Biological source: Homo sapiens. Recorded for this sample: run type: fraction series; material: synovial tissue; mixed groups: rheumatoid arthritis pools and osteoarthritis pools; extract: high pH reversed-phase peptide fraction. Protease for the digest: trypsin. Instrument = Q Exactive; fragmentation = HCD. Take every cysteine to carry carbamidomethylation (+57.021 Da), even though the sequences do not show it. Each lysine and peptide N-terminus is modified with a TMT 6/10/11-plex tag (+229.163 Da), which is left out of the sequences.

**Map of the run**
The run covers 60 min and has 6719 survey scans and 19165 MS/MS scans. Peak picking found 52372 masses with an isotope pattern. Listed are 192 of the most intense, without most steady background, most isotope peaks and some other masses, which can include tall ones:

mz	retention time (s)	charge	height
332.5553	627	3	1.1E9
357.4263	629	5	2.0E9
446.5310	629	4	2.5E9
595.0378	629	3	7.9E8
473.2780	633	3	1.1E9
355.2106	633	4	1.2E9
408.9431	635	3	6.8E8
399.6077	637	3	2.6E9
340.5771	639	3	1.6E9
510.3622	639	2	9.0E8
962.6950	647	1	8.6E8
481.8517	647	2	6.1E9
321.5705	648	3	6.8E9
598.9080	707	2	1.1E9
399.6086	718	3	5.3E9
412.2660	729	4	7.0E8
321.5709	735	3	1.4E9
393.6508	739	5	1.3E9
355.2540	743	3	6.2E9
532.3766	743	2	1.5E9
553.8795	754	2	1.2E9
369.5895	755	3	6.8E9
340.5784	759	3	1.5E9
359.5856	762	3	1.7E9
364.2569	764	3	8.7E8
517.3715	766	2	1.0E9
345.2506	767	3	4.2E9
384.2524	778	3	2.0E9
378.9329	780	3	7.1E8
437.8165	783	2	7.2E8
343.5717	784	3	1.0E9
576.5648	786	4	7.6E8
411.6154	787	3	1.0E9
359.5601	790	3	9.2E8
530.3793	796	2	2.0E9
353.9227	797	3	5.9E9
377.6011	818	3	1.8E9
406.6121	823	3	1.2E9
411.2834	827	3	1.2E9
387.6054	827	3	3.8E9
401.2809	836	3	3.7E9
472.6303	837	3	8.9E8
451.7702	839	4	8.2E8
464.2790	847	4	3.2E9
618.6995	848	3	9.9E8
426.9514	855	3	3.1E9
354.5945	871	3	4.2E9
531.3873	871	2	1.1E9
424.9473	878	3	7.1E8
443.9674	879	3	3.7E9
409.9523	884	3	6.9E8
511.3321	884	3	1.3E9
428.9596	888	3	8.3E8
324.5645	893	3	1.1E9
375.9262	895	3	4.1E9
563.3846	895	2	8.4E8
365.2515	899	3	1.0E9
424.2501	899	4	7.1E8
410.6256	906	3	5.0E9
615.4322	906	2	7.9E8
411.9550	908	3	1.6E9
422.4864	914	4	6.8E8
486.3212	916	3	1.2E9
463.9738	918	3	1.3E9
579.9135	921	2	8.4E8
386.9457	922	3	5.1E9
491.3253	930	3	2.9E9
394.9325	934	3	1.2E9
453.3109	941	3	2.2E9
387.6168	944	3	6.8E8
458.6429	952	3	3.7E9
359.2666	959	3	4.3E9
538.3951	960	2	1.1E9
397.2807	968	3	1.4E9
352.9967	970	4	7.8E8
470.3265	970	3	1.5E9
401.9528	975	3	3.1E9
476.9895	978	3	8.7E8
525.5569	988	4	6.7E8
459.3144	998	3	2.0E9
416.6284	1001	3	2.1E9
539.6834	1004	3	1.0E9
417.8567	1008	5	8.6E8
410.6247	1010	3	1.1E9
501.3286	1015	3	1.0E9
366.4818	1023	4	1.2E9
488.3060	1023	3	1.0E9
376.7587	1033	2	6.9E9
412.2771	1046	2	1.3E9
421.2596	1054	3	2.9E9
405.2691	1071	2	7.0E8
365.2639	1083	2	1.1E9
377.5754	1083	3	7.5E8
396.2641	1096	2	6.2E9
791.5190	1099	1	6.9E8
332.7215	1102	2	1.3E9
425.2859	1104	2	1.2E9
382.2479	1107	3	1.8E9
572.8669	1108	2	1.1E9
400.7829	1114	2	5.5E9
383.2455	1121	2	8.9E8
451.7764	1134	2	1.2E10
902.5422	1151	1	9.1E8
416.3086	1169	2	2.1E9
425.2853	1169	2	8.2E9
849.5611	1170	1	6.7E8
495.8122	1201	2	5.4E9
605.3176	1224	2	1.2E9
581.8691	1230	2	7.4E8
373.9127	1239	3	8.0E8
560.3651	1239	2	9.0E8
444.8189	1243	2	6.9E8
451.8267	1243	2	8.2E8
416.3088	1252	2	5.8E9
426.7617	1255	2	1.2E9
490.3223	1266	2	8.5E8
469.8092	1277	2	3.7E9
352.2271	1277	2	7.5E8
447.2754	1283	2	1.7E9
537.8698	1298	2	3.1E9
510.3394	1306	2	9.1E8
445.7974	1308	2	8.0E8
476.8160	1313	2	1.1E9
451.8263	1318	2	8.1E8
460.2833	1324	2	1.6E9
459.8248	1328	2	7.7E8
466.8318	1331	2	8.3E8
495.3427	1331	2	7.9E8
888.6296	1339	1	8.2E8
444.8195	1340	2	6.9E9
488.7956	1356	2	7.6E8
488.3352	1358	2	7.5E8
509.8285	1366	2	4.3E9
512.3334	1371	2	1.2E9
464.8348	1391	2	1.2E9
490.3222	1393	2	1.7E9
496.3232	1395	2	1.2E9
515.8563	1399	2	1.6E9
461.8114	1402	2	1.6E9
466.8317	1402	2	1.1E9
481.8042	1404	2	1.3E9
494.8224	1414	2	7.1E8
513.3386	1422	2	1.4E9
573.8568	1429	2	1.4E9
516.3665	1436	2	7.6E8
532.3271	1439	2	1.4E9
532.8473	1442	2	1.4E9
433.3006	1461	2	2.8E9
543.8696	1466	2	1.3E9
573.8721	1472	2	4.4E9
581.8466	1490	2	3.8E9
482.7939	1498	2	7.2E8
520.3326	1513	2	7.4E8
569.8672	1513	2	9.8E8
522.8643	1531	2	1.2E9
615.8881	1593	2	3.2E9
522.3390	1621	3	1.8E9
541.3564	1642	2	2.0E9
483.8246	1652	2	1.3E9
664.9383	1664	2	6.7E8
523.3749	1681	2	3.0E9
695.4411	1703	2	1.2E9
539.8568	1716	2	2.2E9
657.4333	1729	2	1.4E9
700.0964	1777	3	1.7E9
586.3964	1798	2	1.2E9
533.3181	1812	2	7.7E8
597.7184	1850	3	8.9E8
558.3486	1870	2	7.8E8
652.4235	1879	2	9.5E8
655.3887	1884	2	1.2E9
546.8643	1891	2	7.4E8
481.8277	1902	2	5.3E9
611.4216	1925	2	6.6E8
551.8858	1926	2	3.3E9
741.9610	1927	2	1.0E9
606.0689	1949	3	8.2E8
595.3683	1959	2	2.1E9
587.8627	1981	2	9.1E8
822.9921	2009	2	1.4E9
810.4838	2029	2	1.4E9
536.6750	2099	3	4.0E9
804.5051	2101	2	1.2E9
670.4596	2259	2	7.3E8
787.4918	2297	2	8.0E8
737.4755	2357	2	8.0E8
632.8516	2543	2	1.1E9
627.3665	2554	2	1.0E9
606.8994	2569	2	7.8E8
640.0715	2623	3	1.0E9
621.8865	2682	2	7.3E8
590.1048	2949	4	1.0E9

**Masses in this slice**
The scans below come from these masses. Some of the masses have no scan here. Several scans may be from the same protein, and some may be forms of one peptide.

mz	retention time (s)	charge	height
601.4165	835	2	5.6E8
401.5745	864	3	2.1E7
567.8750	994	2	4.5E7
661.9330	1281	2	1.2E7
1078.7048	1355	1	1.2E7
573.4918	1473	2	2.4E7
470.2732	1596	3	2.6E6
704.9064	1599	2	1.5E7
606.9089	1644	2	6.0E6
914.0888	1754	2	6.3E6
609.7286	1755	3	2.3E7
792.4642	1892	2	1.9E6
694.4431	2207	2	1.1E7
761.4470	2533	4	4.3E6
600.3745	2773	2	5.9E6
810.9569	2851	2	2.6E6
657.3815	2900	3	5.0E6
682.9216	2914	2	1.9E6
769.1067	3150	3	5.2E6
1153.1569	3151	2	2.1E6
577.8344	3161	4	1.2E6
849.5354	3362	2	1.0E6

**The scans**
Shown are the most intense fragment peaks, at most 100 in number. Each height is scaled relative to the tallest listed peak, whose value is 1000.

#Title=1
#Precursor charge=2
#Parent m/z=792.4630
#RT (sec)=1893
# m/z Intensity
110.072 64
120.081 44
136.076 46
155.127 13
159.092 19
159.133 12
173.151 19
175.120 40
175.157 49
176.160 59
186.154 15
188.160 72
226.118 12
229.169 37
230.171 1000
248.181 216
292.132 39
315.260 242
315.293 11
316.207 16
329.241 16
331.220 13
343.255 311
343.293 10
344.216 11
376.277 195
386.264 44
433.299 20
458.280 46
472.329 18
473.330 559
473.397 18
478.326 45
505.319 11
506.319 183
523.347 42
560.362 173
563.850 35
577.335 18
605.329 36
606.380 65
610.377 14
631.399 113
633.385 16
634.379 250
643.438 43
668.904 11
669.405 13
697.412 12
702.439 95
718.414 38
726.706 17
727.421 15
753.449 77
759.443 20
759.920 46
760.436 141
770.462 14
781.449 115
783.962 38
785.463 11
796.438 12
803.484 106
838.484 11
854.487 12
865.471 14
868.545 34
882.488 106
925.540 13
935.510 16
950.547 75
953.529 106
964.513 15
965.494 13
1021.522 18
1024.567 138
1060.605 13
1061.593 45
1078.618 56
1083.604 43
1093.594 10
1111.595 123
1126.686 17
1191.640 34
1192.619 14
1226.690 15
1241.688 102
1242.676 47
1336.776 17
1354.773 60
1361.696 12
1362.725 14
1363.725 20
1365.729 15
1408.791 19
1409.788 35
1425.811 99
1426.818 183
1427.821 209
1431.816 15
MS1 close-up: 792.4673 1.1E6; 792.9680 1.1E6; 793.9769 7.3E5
Peptide: IYQFTAASPK
Confidence: 0.99
Source protein: Src kinase-associated phosphoprotein 2 (SKAP2, O75563)
Ions assigned: 376.277 is y1 +K | 473.330 is y2 +P | 560.362 is y3 +S | 631.399 is y4 +A | 702.439 is y5 +A | 803.484 is y6 +T | 950.547 is y7 +F | 1078.618 is y8 +Q | 1241.688 is y9 +Y | 343.255 is b1 +I | 506.319 is b2 +Y | 634.379 is b3 +Q | 781.449 is b4 +F | 882.488 is b5 +T | 953.529 is b6 +A | 1024.567 is b7 +A | 1111.595 is b8 +S | 785.463 is y6-18 | 1060.605 is y8-18 | 1061.593 is y8-17 | 865.471 is b5-17 | 935.510 is b6-18 | 1093.594 is b8-18 | 1191.640 is b9-17 | 315.260 is a1 | 478.326 is a2 | 606.380 is a3 | 753.449 is a4 | 925.540 is a6 | 1083.604 is a8 | 783.962 is prec-17^2 | 292.132 is internal YQ | 120.081 is imm F | 136.076 is imm Y | 230.171 is intact tag

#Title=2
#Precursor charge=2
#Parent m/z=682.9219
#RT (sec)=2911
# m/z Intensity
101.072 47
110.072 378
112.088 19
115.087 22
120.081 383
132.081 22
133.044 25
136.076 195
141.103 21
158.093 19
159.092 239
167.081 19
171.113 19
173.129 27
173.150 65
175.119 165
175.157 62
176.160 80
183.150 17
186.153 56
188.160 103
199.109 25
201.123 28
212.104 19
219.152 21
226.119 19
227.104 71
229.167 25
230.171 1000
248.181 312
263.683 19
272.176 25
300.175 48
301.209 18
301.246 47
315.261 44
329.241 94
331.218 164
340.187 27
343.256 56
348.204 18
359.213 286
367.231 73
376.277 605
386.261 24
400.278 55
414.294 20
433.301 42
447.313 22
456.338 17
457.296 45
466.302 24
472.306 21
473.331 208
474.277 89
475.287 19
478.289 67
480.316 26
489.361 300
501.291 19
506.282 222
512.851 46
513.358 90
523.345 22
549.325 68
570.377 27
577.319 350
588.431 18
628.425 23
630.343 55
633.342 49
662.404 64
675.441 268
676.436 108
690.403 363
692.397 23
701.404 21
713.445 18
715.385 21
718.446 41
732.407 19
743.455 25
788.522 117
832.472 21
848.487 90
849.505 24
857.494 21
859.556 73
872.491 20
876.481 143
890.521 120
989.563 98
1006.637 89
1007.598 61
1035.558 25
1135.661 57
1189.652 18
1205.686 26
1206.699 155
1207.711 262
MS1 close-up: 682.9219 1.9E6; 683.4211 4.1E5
Peptide: EFALWLK
Confidence: 0.99
Source protein: Structural maintenance of chromosomes flexible hinge domain-containing protein 1 (SMCHD1, A6NHR9)
Ions assigned: 376.277 is y1 +K | 489.361 is y2 +L | 675.441 is y3 +W | 788.522 is y4 +L | 859.556 is y5 +A | 1006.637 is y6 +F | 359.213 is b1 +E | 506.282 is b2 +F | 577.319 is b3 +A | 690.403 is b4 +L | 876.481 is b5 +W | 989.563 is b6 +L | 331.218 is a1 | 478.289 is a2 | 549.325 is a3 | 662.404 is a4 | 848.487 is a5 | 120.081 is imm F | 159.092 is imm W | 230.171 is intact tag

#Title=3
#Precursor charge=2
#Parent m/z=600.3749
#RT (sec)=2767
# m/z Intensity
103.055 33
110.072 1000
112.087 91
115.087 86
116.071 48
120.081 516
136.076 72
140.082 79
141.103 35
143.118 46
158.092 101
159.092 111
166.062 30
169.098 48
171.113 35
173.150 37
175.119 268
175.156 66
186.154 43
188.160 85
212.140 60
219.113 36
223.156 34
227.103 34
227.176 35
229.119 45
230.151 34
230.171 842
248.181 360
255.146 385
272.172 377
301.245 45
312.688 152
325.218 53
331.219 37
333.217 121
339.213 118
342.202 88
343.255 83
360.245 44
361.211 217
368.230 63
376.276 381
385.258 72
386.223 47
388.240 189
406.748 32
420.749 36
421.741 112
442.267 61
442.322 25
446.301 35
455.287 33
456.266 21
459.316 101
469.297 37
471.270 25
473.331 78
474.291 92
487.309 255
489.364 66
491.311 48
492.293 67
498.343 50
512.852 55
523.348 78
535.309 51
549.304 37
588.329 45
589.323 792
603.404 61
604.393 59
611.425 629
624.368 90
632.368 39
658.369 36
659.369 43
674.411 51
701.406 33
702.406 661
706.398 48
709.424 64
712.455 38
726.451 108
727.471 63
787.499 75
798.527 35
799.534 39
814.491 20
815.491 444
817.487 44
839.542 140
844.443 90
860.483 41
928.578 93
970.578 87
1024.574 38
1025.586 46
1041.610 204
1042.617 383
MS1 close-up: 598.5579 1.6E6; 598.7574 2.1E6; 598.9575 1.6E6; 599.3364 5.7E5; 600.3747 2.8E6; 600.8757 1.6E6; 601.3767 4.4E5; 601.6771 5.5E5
Peptide: MIDLIIPR
Confidence: 0.99
Source protein: Delta-1-pyrroline-5-carboxylate synthase (ALDH18A1, P54886)
Ions assigned: 175.119 is y1 +R | 272.172 is y2 +P | 385.258 is y3 +I | 498.343 is y4 +I | 611.425 is y5 +L | 726.451 is y6 +D | 839.542 is y7 +I | 361.211 is b1 +M | 474.291 is b2 +I | 589.323 is b3 +D | 702.406 is b4 +L | 815.491 is b5 +I | 928.578 is b6 +I | 158.092 is y1-17 | 255.146 is y2-17 | 368.230 is y3-17 | 709.424 is y6-17 | 333.217 is a1 | 446.301 is a2 | 674.411 is a4 | 787.499 is a5 | 342.202 is internal IDL | 455.287 is internal IDLI | 112.087 is imm R-17 | 230.171 is intact tag

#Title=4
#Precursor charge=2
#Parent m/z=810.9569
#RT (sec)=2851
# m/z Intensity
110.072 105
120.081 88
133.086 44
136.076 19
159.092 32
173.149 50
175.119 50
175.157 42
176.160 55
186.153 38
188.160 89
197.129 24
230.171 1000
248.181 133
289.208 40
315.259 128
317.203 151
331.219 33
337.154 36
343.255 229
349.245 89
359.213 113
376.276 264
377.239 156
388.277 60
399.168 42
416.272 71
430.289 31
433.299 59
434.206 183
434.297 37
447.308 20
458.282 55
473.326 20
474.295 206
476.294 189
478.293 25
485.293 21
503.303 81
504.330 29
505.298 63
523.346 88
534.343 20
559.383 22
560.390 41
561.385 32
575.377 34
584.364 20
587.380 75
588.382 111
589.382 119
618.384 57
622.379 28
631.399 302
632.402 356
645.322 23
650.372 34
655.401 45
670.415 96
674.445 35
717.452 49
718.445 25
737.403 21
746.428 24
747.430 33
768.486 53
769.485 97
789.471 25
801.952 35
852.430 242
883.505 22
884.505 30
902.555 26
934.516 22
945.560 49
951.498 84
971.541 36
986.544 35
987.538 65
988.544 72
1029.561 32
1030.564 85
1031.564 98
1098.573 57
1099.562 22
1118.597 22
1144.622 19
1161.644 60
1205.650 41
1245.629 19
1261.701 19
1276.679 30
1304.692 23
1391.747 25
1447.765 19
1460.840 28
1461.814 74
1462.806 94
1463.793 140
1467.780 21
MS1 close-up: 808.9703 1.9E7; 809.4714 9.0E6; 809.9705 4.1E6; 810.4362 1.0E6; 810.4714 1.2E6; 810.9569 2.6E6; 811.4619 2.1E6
Peptide: SVSFSDVFFK
Confidence: 0.99
Source protein: NADH dehydrogenase [ubiquinone] 1 beta subcomplex subunit 3 (NDUFB3, O43676)
Ions assigned: 376.276 is y1 +K | 523.346 is y2 +F | 670.415 is y3 +F | 769.485 is y4 +V | 884.505 is y5 +D | 971.541 is y6 +S | 1118.597 is y7 +F | 1205.650 is y8 +S | 317.203 is b1 +S | 416.272 is b2 +V | 503.303 is b3 +S | 650.372 is b4 +F | 737.403 is b5 +S | 852.430 is b6 +D | 951.498 is b7 +V | 1098.573 is b8 +F | 1245.629 is b9 +F | 485.293 is b3-18 | 289.208 is a1 | 388.277 is a2 | 622.379 is a4 | 801.952 is prec-18^2 | 120.081 is imm F | 230.171 is intact tag

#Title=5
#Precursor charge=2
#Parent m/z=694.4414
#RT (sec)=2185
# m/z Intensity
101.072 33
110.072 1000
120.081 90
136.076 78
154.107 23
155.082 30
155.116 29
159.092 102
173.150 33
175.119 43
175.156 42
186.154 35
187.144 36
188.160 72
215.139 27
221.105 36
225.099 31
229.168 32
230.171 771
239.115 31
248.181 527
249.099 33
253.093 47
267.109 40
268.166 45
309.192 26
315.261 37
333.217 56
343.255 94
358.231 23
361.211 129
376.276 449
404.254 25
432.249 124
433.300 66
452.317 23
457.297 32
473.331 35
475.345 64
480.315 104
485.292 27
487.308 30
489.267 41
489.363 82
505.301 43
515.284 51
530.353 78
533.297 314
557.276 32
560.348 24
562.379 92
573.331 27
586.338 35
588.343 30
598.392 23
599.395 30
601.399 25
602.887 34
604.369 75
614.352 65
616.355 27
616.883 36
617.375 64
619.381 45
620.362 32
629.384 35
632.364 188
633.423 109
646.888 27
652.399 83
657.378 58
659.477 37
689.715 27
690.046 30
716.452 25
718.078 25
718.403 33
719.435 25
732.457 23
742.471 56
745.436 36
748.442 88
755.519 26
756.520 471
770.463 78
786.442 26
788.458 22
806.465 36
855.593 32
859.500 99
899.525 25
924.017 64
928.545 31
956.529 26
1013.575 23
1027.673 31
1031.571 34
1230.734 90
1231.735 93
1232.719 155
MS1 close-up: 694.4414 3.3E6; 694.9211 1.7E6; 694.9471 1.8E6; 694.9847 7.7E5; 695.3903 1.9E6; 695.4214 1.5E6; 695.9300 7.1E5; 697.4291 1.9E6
Peptide: MATVPGLLK
Confidence: 0.99
Source protein: Myeloid-associated differentiation marker (MYADM, Q96S97)
Ions assigned: 376.276 is y1 +K | 489.363 is y2 +L | 756.520 is y5 +PGL | 855.593 is y6 +V | 1027.673 is y8 +AT | 361.211 is b1 +M | 432.249 is b2 +A | 533.297 is b3 +T | 632.364 is b4 +V | 786.442 is b6 +PG | 899.525 is b7 +L | 515.284 is b3-18 | 614.352 is b4-18 | 333.217 is a1 | 404.254 is a2 | 505.301 is a3 | 604.369 is a4 | 268.166 is internal PGL | 230.171 is intact tag

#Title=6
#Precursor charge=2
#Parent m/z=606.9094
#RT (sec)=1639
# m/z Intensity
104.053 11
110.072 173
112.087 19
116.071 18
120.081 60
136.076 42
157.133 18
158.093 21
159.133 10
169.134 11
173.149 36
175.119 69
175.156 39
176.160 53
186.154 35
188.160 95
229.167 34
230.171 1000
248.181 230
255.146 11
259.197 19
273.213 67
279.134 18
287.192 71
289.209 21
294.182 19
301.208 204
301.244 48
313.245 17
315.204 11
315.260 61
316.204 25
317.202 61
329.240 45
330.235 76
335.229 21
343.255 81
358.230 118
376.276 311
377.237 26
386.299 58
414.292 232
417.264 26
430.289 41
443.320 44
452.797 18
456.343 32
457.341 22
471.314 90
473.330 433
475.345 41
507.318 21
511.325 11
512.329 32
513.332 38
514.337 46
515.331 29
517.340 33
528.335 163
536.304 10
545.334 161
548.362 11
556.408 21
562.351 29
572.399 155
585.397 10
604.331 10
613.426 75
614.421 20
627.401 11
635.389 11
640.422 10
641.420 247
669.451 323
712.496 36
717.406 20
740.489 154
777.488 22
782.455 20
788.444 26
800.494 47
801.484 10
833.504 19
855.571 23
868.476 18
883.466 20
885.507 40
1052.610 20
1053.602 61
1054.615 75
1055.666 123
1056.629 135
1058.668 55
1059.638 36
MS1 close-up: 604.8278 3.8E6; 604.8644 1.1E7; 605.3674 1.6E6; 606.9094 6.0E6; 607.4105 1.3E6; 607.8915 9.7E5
Peptide: GAIGLVPK
Confidence: 0.99
Source protein: Src kinase-associated phosphoprotein 2 (SKAP2, O75563)
Ions assigned: 376.276 is y1 +K | 473.330 is y2 +P | 572.399 is y3 +V | 287.192 is b1 +G | 358.230 is b2 +A | 471.314 is b3 +I | 528.335 is b4 +G | 641.420 is b5 +L | 740.489 is b6 +V | 259.197 is a1 | 330.235 is a2 | 443.320 is a3 | 613.426 is a5 | 712.496 is a6 | 230.171 is intact tag

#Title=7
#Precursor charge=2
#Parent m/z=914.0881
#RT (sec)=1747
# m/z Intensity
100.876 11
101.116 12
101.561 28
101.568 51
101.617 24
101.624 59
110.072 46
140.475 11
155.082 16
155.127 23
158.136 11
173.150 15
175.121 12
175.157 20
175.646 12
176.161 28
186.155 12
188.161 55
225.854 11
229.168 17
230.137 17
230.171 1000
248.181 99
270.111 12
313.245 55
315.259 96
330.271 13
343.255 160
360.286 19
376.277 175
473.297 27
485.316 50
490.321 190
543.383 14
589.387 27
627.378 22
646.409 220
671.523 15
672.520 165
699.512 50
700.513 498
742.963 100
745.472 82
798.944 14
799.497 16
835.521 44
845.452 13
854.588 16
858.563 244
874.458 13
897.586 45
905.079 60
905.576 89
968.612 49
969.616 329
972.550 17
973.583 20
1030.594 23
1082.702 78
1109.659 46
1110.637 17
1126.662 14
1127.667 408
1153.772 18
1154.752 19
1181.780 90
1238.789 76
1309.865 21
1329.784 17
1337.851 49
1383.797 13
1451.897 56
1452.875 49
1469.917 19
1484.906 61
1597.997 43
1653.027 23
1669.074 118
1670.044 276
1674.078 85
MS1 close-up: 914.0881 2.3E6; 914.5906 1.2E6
Peptide: LKPGDLVGVNK
Confidence: 0.99
Source protein: 26S proteasome regulatory subunit 6A (PSMC3, P17980)
Ions assigned: 376.277 is y1 +K | 490.321 is y2 +N | 589.387 is y3 +V | 646.409 is y4 +G | 745.472 is y5 +V | 858.563 is y6 +L | 973.583 is y7 +D | 1030.594 is y8 +G | 1127.667 is y9 +P | 1484.906 is y10 +K | 742.963 is y10^2 | 343.255 is b1 +L | 700.513 is b2 +K | 854.588 is b4 +PG | 969.616 is b5 +D | 485.316 is b5^2 | 1082.702 is b6 +L | 1181.780 is b7 +V | 1238.789 is b8 +G | 1337.851 is b9 +V | 1451.897 is b10 +N | 473.297 is y2-17 | 1109.659 is y9-18 | 1110.637 is y9-17 | 315.259 is a1 | 672.520 is a2 | 1153.772 is a7 | 1309.865 is a9 | 905.079 is prec-18^2 | 905.576 is prec-17^2 | 155.082 is internal PG | 270.111 is internal PGD | 230.171 is intact tag

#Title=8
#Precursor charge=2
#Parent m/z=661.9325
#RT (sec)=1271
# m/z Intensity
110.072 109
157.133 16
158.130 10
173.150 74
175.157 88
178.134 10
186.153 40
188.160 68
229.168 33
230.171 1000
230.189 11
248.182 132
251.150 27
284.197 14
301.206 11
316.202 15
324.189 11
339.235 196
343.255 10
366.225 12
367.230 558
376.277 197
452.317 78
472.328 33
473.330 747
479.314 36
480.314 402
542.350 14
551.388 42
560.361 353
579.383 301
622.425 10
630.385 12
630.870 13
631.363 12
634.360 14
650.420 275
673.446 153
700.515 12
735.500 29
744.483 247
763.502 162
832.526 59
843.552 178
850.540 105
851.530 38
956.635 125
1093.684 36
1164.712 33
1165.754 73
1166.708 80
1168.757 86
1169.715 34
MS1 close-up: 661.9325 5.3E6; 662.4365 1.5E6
Peptide: HLVALSPK
Confidence: 0.99
Source protein: Corticosteroid-binding globulin (SERPINA6, P08185)
Ions assigned: 376.277 is y1 +K | 473.330 is y2 +P | 560.361 is y3 +S | 673.446 is y4 +L | 744.483 is y5 +A | 843.552 is y6 +V | 956.635 is y7 +L | 367.230 is b1 +H | 480.314 is b2 +L | 579.383 is b3 +V | 650.420 is b4 +A | 763.502 is b5 +L | 850.540 is b6 +S | 542.350 is y3-18 | 832.526 is b6-18 | 339.235 is a1 | 452.317 is a2 | 551.388 is a3 | 622.425 is a4 | 284.197 is internal LVA | 110.072 is imm H | 230.171 is intact tag

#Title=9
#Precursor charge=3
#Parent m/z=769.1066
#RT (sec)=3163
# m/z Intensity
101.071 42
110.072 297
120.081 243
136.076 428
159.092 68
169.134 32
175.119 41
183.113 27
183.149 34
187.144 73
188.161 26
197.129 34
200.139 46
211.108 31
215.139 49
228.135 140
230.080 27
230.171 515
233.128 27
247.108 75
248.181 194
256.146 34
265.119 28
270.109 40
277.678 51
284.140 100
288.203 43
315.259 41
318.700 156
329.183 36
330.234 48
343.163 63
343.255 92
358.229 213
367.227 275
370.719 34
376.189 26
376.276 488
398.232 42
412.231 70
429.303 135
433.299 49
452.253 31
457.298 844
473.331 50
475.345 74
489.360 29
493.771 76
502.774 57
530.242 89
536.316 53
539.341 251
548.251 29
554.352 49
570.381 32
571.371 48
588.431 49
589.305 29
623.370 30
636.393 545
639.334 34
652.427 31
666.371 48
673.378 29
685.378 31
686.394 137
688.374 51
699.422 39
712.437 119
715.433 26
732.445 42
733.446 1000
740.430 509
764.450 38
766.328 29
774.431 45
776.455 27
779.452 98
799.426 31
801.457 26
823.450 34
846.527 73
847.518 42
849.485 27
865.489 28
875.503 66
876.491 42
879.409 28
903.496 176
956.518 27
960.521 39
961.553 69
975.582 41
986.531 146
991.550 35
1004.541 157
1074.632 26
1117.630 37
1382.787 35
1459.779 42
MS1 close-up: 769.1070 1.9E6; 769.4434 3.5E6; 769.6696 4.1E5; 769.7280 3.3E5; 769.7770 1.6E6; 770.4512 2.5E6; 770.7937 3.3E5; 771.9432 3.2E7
Peptide: GAVPWYTINLDLPPYK
Confidence: 0.99
Source protein: Acid ceramidase (ASAH1, Q13510)
Ions assigned: 376.276 is y1 +K | 539.341 is y2 +Y | 636.393 is y3 +P | 318.700 is y3^2 | 733.446 is y4 +P | 367.227 is y4^2 | 846.527 is y5 +L | 961.553 is y6 +D | 1074.632 is y7 +L | 876.491 is y12^2 | 358.229 is b2 +GA | 457.298 is b3 +V | 554.352 is b4 +P | 740.430 is b5 +W | 903.496 is b6 +Y | 1004.541 is b7 +T | 1117.630 is b8 +I | 1459.779 is b11 +NLD | 715.433 is y4-18 | 774.431 is y11-18^2 | 986.531 is b7-18 | 330.234 is a2 | 429.303 is a3 | 712.437 is a5 | 875.503 is a6 | 169.134 is internal VP-28 | 187.144 is internal TI-28 | 197.129 is internal VP | 200.139 is internal IN-28 | 215.139 is internal TI | 228.135 is internal IN | 247.108 is internal YT-18 | 256.146 is internal PW-28 | 265.119 is internal YT | 284.140 is internal PW | 329.183 is internal TIN | 343.163 is internal NLD | 548.251 is internal PWYT | 136.076 is imm Y | 159.092 is imm W | 230.171 is intact tag

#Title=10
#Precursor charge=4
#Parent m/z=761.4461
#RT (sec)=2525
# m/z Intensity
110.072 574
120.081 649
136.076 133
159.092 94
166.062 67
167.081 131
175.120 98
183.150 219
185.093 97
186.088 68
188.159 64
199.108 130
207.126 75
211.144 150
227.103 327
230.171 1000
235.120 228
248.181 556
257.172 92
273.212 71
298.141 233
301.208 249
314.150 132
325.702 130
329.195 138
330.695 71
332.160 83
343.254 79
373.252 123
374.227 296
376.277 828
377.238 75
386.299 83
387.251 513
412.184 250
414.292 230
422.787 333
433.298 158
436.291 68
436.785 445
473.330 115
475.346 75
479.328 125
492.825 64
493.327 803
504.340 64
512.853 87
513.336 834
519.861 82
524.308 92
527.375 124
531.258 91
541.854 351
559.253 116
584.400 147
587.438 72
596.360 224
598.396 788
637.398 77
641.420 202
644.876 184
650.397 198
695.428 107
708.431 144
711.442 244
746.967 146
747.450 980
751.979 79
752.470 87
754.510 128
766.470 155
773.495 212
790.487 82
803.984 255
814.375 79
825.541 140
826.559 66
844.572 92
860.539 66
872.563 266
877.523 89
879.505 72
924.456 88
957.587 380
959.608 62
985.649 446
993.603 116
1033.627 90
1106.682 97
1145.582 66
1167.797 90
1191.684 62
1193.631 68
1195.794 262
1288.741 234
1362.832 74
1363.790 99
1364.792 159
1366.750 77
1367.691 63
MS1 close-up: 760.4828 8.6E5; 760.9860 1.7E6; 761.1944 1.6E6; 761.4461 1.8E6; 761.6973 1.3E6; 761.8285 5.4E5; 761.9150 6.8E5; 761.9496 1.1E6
Peptide: KGEVLPLPEANFPSFPLPHHK at M+1
Confidence: 0.99
Source protein: Histidine-rich glycoprotein (HRG, P04196)
Ions assigned: 376.277 is y1 +K | 513.336 is y2 +H | 257.172 is y2^2 | 650.397 is y3 +H | 325.702 is y3^2 | 747.450 is y4 +P | 374.227 is y4^2 | 860.539 is y5 +L | 957.587 is y6 +P | 1191.684 is y8 +SF | 1288.741 is y9 +P | 644.876 is y9^2 | 773.495 is b3 +KGE | 387.251 is b3^2 | 872.563 is b4 +V | 436.785 is b4^2 | 985.649 is b5 +L | 493.327 is b5^2 | 541.854 is b6^2 +P | 1195.794 is b7 +L | 598.396 is b7^2 | 711.442 is b9^2 +PE | 746.967 is b10^2 +A | 803.984 is b11^2 +N | 877.523 is b12^2 +F | 844.572 is a4 | 1167.797 is a7 | 167.081 is internal PS-18 | 183.150 is internal LP-28 | 185.093 is internal PS | 186.088 is internal AN | 199.108 is internal PE-28 | 207.126 is internal PH-28 | 211.144 is internal LP | 227.103 is internal PE | 235.120 is internal PH | 298.141 is internal PEA | 314.150 is internal FPS-18 | 332.160 is internal FPS | 412.184 is internal PEAN | 559.253 is internal PEANF | 110.072 is imm H | 120.081 is imm F | 230.171 is intact tag

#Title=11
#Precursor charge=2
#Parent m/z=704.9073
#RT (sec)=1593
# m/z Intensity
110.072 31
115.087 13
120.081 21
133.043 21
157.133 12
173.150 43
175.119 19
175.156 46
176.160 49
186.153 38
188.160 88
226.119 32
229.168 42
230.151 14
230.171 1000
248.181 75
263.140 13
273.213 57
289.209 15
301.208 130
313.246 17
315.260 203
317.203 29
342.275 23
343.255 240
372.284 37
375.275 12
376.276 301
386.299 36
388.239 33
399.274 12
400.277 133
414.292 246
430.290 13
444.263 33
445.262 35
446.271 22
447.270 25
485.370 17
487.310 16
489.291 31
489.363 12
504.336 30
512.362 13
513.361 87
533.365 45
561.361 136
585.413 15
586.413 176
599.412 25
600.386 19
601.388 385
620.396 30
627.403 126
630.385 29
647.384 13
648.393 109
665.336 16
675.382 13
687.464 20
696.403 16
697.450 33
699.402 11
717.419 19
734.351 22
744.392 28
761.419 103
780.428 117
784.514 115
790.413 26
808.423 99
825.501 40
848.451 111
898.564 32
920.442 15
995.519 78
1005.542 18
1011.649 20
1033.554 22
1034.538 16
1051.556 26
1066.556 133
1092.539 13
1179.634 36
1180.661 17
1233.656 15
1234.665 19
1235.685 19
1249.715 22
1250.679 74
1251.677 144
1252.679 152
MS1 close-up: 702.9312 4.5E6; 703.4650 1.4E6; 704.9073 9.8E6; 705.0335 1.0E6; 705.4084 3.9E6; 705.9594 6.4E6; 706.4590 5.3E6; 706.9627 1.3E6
Peptide: IAFSCPQK
Confidence: 0.99
Source protein: Glyoxalase domain-containing protein 4 (GLOD4, Q9HC38)
Ions assigned: 376.276 is y1 +K | 504.336 is y2 +Q | 601.388 is y3 +P | 761.419 is y4 +C | 848.451 is y5 +S | 995.519 is y6 +F | 1066.556 is y7 +A | 343.255 is b1 +I | 414.292 is b2 +A | 561.361 is b3 +F | 648.393 is b4 +S | 808.423 is b5 +C | 487.310 is y2-17 | 744.392 is y4-17 | 630.385 is b4-18 | 790.413 is b5-18 | 315.260 is a1 | 386.299 is a2 | 533.365 is a3 | 620.396 is a4 | 780.428 is a5 | 120.081 is imm F | 133.043 is imm C(cam) | 230.171 is intact tag

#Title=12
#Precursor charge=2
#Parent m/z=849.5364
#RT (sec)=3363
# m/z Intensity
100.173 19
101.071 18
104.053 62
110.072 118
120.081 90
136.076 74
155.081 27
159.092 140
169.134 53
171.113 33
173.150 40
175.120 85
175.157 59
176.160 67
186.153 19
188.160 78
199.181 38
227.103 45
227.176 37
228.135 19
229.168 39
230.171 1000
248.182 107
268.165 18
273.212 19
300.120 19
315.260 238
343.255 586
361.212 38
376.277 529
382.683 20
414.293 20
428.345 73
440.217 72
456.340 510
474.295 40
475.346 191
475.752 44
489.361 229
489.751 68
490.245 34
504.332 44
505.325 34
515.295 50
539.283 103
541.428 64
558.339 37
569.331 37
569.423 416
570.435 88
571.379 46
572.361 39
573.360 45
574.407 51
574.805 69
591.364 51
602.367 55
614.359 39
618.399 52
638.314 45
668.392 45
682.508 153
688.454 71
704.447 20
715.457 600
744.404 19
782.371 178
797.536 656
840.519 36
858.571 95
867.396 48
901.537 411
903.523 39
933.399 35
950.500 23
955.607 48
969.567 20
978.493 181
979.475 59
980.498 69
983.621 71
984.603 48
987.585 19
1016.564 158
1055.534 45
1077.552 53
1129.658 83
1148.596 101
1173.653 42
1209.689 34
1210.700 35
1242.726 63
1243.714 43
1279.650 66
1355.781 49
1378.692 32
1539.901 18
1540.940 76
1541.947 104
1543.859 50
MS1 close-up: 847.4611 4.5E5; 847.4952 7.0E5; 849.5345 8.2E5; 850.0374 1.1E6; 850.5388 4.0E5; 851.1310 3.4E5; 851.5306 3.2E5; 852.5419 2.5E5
Peptide: LLLIDWPELK
Confidence: 0.99
Source protein: Structural maintenance of chromosomes flexible hinge domain-containing protein 1 (SMCHD1, A6NHR9)
Ions assigned: 376.277 is y1 +K | 489.361 is y2 +L | 618.399 is y3 +E | 715.457 is y4 +P | 901.537 is y5 +W | 1016.564 is y6 +D | 1129.658 is y7 +I | 1242.726 is y8 +L | 343.255 is b1 +L | 456.340 is b2 +L | 569.423 is b3 +L | 682.508 is b4 +I | 797.536 is b5 +D | 983.621 is b6 +W | 315.260 is a1 | 428.345 is a2 | 541.428 is a3 | 199.181 is internal LL-28 | 227.103 is internal PE | 227.176 is internal LL | 159.092 is imm W | 230.171 is intact tag

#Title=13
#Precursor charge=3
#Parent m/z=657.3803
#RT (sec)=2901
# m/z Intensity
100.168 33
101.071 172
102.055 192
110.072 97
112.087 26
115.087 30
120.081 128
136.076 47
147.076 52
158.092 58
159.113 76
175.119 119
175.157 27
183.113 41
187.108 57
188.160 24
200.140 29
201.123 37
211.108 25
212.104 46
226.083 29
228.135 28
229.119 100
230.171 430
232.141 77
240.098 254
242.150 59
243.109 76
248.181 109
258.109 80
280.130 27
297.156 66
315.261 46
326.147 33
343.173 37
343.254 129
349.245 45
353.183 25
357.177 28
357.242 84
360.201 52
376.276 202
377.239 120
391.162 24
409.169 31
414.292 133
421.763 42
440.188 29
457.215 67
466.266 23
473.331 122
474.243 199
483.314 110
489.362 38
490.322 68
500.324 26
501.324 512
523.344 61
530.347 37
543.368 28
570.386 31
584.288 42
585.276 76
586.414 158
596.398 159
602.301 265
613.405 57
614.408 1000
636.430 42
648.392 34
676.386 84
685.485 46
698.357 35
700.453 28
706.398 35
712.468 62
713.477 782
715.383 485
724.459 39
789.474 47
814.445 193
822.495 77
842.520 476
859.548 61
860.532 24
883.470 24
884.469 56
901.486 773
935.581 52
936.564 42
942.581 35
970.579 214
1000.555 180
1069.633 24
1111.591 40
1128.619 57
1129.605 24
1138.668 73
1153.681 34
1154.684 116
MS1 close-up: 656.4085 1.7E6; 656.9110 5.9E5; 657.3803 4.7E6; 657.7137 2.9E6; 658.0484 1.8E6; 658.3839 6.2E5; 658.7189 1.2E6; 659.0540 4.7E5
Peptide: LASIVEQVSVLQNQGR
Confidence: 0.99
Source protein: Delta-1-pyrroline-5-carboxylate synthase (ALDH18A1, P54886)
Ions assigned: 175.119 is y1 +R | 232.141 is y2 +G | 360.201 is y3 +Q | 474.243 is y4 +N | 602.301 is y5 +Q | 715.383 is y6 +L | 901.486 is y8 +SV | 1000.555 is y9 +V | 1128.619 is y10 +Q | 343.254 is b1 +L | 414.292 is b2 +A | 501.324 is b3 +S | 614.408 is b4 +I | 713.477 is b5 +V | 842.520 is b6 +E | 970.579 is b7 +Q | 158.092 is y1-17 | 343.173 is y3-17 | 457.215 is y4-17 | 585.276 is y5-17 | 698.357 is y6-17 | 883.470 is y8-18 | 1111.591 is y10-17 | 483.314 is b3-18 | 596.398 is b4-18 | 1138.668 is b9-18 | 315.261 is a1 | 473.331 is a3 | 586.414 is a4 | 685.485 is a5 | 942.581 is a7 | 159.113 is internal VS-28 | 183.113 is internal SI-18 | 187.108 is internal VS | 200.140 is internal QV-28 | 201.123 is internal SI | 211.108 is internal VE-18 | 228.135 is internal QV | 229.119 is internal VE | 240.098 is internal EQ-18 | 242.150 is internal LQ | 243.109 is internal QN | 258.109 is internal EQ | 357.177 is internal VEQ | 101.071 is imm Q | 102.055 is imm E | 112.087 is imm R-17 | 230.171 is intact tag

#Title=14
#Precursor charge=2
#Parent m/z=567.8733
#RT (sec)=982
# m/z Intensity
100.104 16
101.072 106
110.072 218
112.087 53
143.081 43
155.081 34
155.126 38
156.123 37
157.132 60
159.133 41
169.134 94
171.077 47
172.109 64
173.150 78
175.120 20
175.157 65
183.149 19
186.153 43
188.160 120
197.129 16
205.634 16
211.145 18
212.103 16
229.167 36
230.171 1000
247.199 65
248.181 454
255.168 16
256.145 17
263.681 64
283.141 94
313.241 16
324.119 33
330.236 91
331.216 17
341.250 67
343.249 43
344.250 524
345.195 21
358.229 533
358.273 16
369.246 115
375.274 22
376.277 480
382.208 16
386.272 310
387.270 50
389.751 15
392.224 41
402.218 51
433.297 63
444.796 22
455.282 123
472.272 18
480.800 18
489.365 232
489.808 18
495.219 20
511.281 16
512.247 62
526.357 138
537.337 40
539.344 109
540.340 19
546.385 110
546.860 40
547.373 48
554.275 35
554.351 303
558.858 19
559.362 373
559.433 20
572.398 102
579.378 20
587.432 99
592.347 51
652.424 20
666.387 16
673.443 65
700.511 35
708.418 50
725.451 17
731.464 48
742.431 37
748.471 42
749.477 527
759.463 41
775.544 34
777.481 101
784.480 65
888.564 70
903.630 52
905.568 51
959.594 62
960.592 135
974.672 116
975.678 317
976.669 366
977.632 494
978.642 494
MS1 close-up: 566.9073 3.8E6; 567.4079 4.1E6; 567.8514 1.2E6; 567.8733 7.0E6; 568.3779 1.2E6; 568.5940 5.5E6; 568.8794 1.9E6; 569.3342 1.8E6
Peptide: unassigned

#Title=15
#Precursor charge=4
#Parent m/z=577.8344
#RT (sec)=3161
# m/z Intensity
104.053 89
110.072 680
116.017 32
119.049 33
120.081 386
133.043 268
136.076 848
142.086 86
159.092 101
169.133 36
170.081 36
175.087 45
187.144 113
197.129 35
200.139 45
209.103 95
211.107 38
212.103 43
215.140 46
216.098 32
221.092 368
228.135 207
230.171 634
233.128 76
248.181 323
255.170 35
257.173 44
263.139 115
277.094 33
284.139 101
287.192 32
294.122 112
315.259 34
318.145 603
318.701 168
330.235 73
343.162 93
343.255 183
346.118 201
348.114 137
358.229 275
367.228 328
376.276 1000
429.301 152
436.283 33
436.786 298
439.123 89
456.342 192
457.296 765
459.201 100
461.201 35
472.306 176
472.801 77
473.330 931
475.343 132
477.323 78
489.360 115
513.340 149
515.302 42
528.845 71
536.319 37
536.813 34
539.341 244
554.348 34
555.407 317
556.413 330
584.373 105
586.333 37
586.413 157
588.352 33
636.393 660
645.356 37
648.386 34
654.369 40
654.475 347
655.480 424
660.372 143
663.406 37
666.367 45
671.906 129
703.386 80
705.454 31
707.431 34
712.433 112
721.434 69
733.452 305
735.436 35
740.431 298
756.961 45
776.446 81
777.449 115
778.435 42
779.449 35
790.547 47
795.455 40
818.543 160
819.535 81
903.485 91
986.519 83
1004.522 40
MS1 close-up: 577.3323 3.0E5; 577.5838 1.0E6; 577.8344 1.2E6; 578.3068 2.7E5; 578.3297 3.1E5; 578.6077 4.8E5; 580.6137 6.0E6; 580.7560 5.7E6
Peptide: GAVPWYTINLDLPPYK at M+3
Confidence: 0.98
Source protein: Acid ceramidase (ASAH1, Q13510)
Ions assigned: 376.276 is y1 +K | 539.341 is y2 +Y | 636.393 is y3 +P | 318.701 is y3^2 | 733.452 is y4 +P | 367.228 is y4^2 | 287.192 is b1 +G | 358.229 is b2 +A | 457.296 is b3 +V | 554.348 is b4 +P | 740.431 is b5 +W | 586.333 is y8-17^2 | 330.235 is a2 | 429.301 is a3 | 712.433 is a5 | 343.162 is internal NLD | 136.076 is imm Y | 159.092 is imm W | 230.171 is intact tag

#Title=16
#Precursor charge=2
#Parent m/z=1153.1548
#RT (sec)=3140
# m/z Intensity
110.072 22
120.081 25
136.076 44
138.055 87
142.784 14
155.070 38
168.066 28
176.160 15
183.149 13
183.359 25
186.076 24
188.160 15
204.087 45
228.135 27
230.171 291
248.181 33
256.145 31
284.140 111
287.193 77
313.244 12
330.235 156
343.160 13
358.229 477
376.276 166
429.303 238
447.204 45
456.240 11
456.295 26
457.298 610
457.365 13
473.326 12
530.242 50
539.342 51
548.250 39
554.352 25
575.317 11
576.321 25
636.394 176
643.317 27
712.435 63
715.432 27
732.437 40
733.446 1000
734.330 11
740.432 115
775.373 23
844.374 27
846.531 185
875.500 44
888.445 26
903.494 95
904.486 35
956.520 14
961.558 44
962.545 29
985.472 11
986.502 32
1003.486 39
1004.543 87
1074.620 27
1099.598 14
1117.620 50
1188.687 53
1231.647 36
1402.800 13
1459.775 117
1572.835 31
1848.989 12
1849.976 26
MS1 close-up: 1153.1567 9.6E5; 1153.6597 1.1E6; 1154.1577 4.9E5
Same neutral mass as scan 9, at another charge and at about the same time. Recurring here: scan 9's b8, b11, y1, y2, y3, y4, y5 and y6.
Peptide: GAVPWYTINLDLPPYK
Confidence: 0.99
Source protein: Acid ceramidase (ASAH1, Q13510)
Ions assigned: 376.276 is y1 +K | 539.342 is y2 +Y | 636.394 is y3 +P | 733.446 is y4 +P | 846.531 is y5 +L | 961.558 is y6 +D | 1188.687 is y8 +NL | 287.193 is b1 +G | 358.229 is b2 +A | 457.298 is b3 +V | 554.352 is b4 +P | 740.432 is b5 +W | 903.494 is b6 +Y | 1004.543 is b7 +T | 1117.620 is b8 +I | 1459.775 is b11 +NLD | 715.432 is y4-18 | 330.235 is a2 | 429.303 is a3 | 712.435 is a5 | 875.500 is a6 | 228.135 is internal IN | 256.145 is internal PW-28 | 284.140 is internal PW | 343.160 is internal NLD | 447.204 is internal PWY | 548.250 is internal PWYT | 136.076 is imm Y | 230.171 is intact tag

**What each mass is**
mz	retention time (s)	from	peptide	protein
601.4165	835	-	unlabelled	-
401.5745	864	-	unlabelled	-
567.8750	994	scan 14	unlabelled	-
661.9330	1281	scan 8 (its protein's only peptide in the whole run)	HLVALSPK	SERPINA6 (rests on one peptide)
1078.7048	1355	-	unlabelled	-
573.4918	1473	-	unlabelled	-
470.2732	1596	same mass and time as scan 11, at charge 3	IAFSCPQK	GLOD4
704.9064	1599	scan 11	IAFSCPQK	GLOD4
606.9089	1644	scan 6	GAIGLVPK	SKAP2
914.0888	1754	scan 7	LKPGDLVGVNK	PSMC3
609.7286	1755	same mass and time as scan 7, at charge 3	LKPGDLVGVNK	PSMC3
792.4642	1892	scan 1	IYQFTAASPK	SKAP2
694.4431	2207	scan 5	MATVPGLLK	MYADM
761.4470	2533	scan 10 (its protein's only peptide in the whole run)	KGEVLPLPEANFPSFPLPHHK at M+1	HRG (rests on one peptide)
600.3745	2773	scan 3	MIDLIIPR	ALDH18A1
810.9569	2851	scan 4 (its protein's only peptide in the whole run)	SVSFSDVFFK	NDUFB3 (rests on one peptide)
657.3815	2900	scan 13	LASIVEQVSVLQNQGR	ALDH18A1
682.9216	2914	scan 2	EFALWLK	SMCHD1
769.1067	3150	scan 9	GAVPWYTINLDLPPYK	ASAH1
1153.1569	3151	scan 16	GAVPWYTINLDLPPYK	ASAH1
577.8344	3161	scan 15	GAVPWYTINLDLPPYK at M+3	ASAH1
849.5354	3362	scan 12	LLLIDWPELK	SMCHD1

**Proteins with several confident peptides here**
- Scans 1 and 6: 2 peptides of Src kinase-associated phosphoprotein 2 (SKAP2, O75563). These scans cover residues 196-205 and 343-350 of its 359 residues.
- Scans 2 and 12: 2 peptides of Structural maintenance of chromosomes flexible hinge domain-containing protein 1 (SMCHD1, A6NHR9). These scans cover residues 558-564 and 1257-1266 of its 2005 residues.
- Scans 3 and 13: 2 peptides of Delta-1-pyrroline-5-carboxylate synthase (ALDH18A1, P54886). These scans cover residues 95-110 and 551-558 of its 795 residues.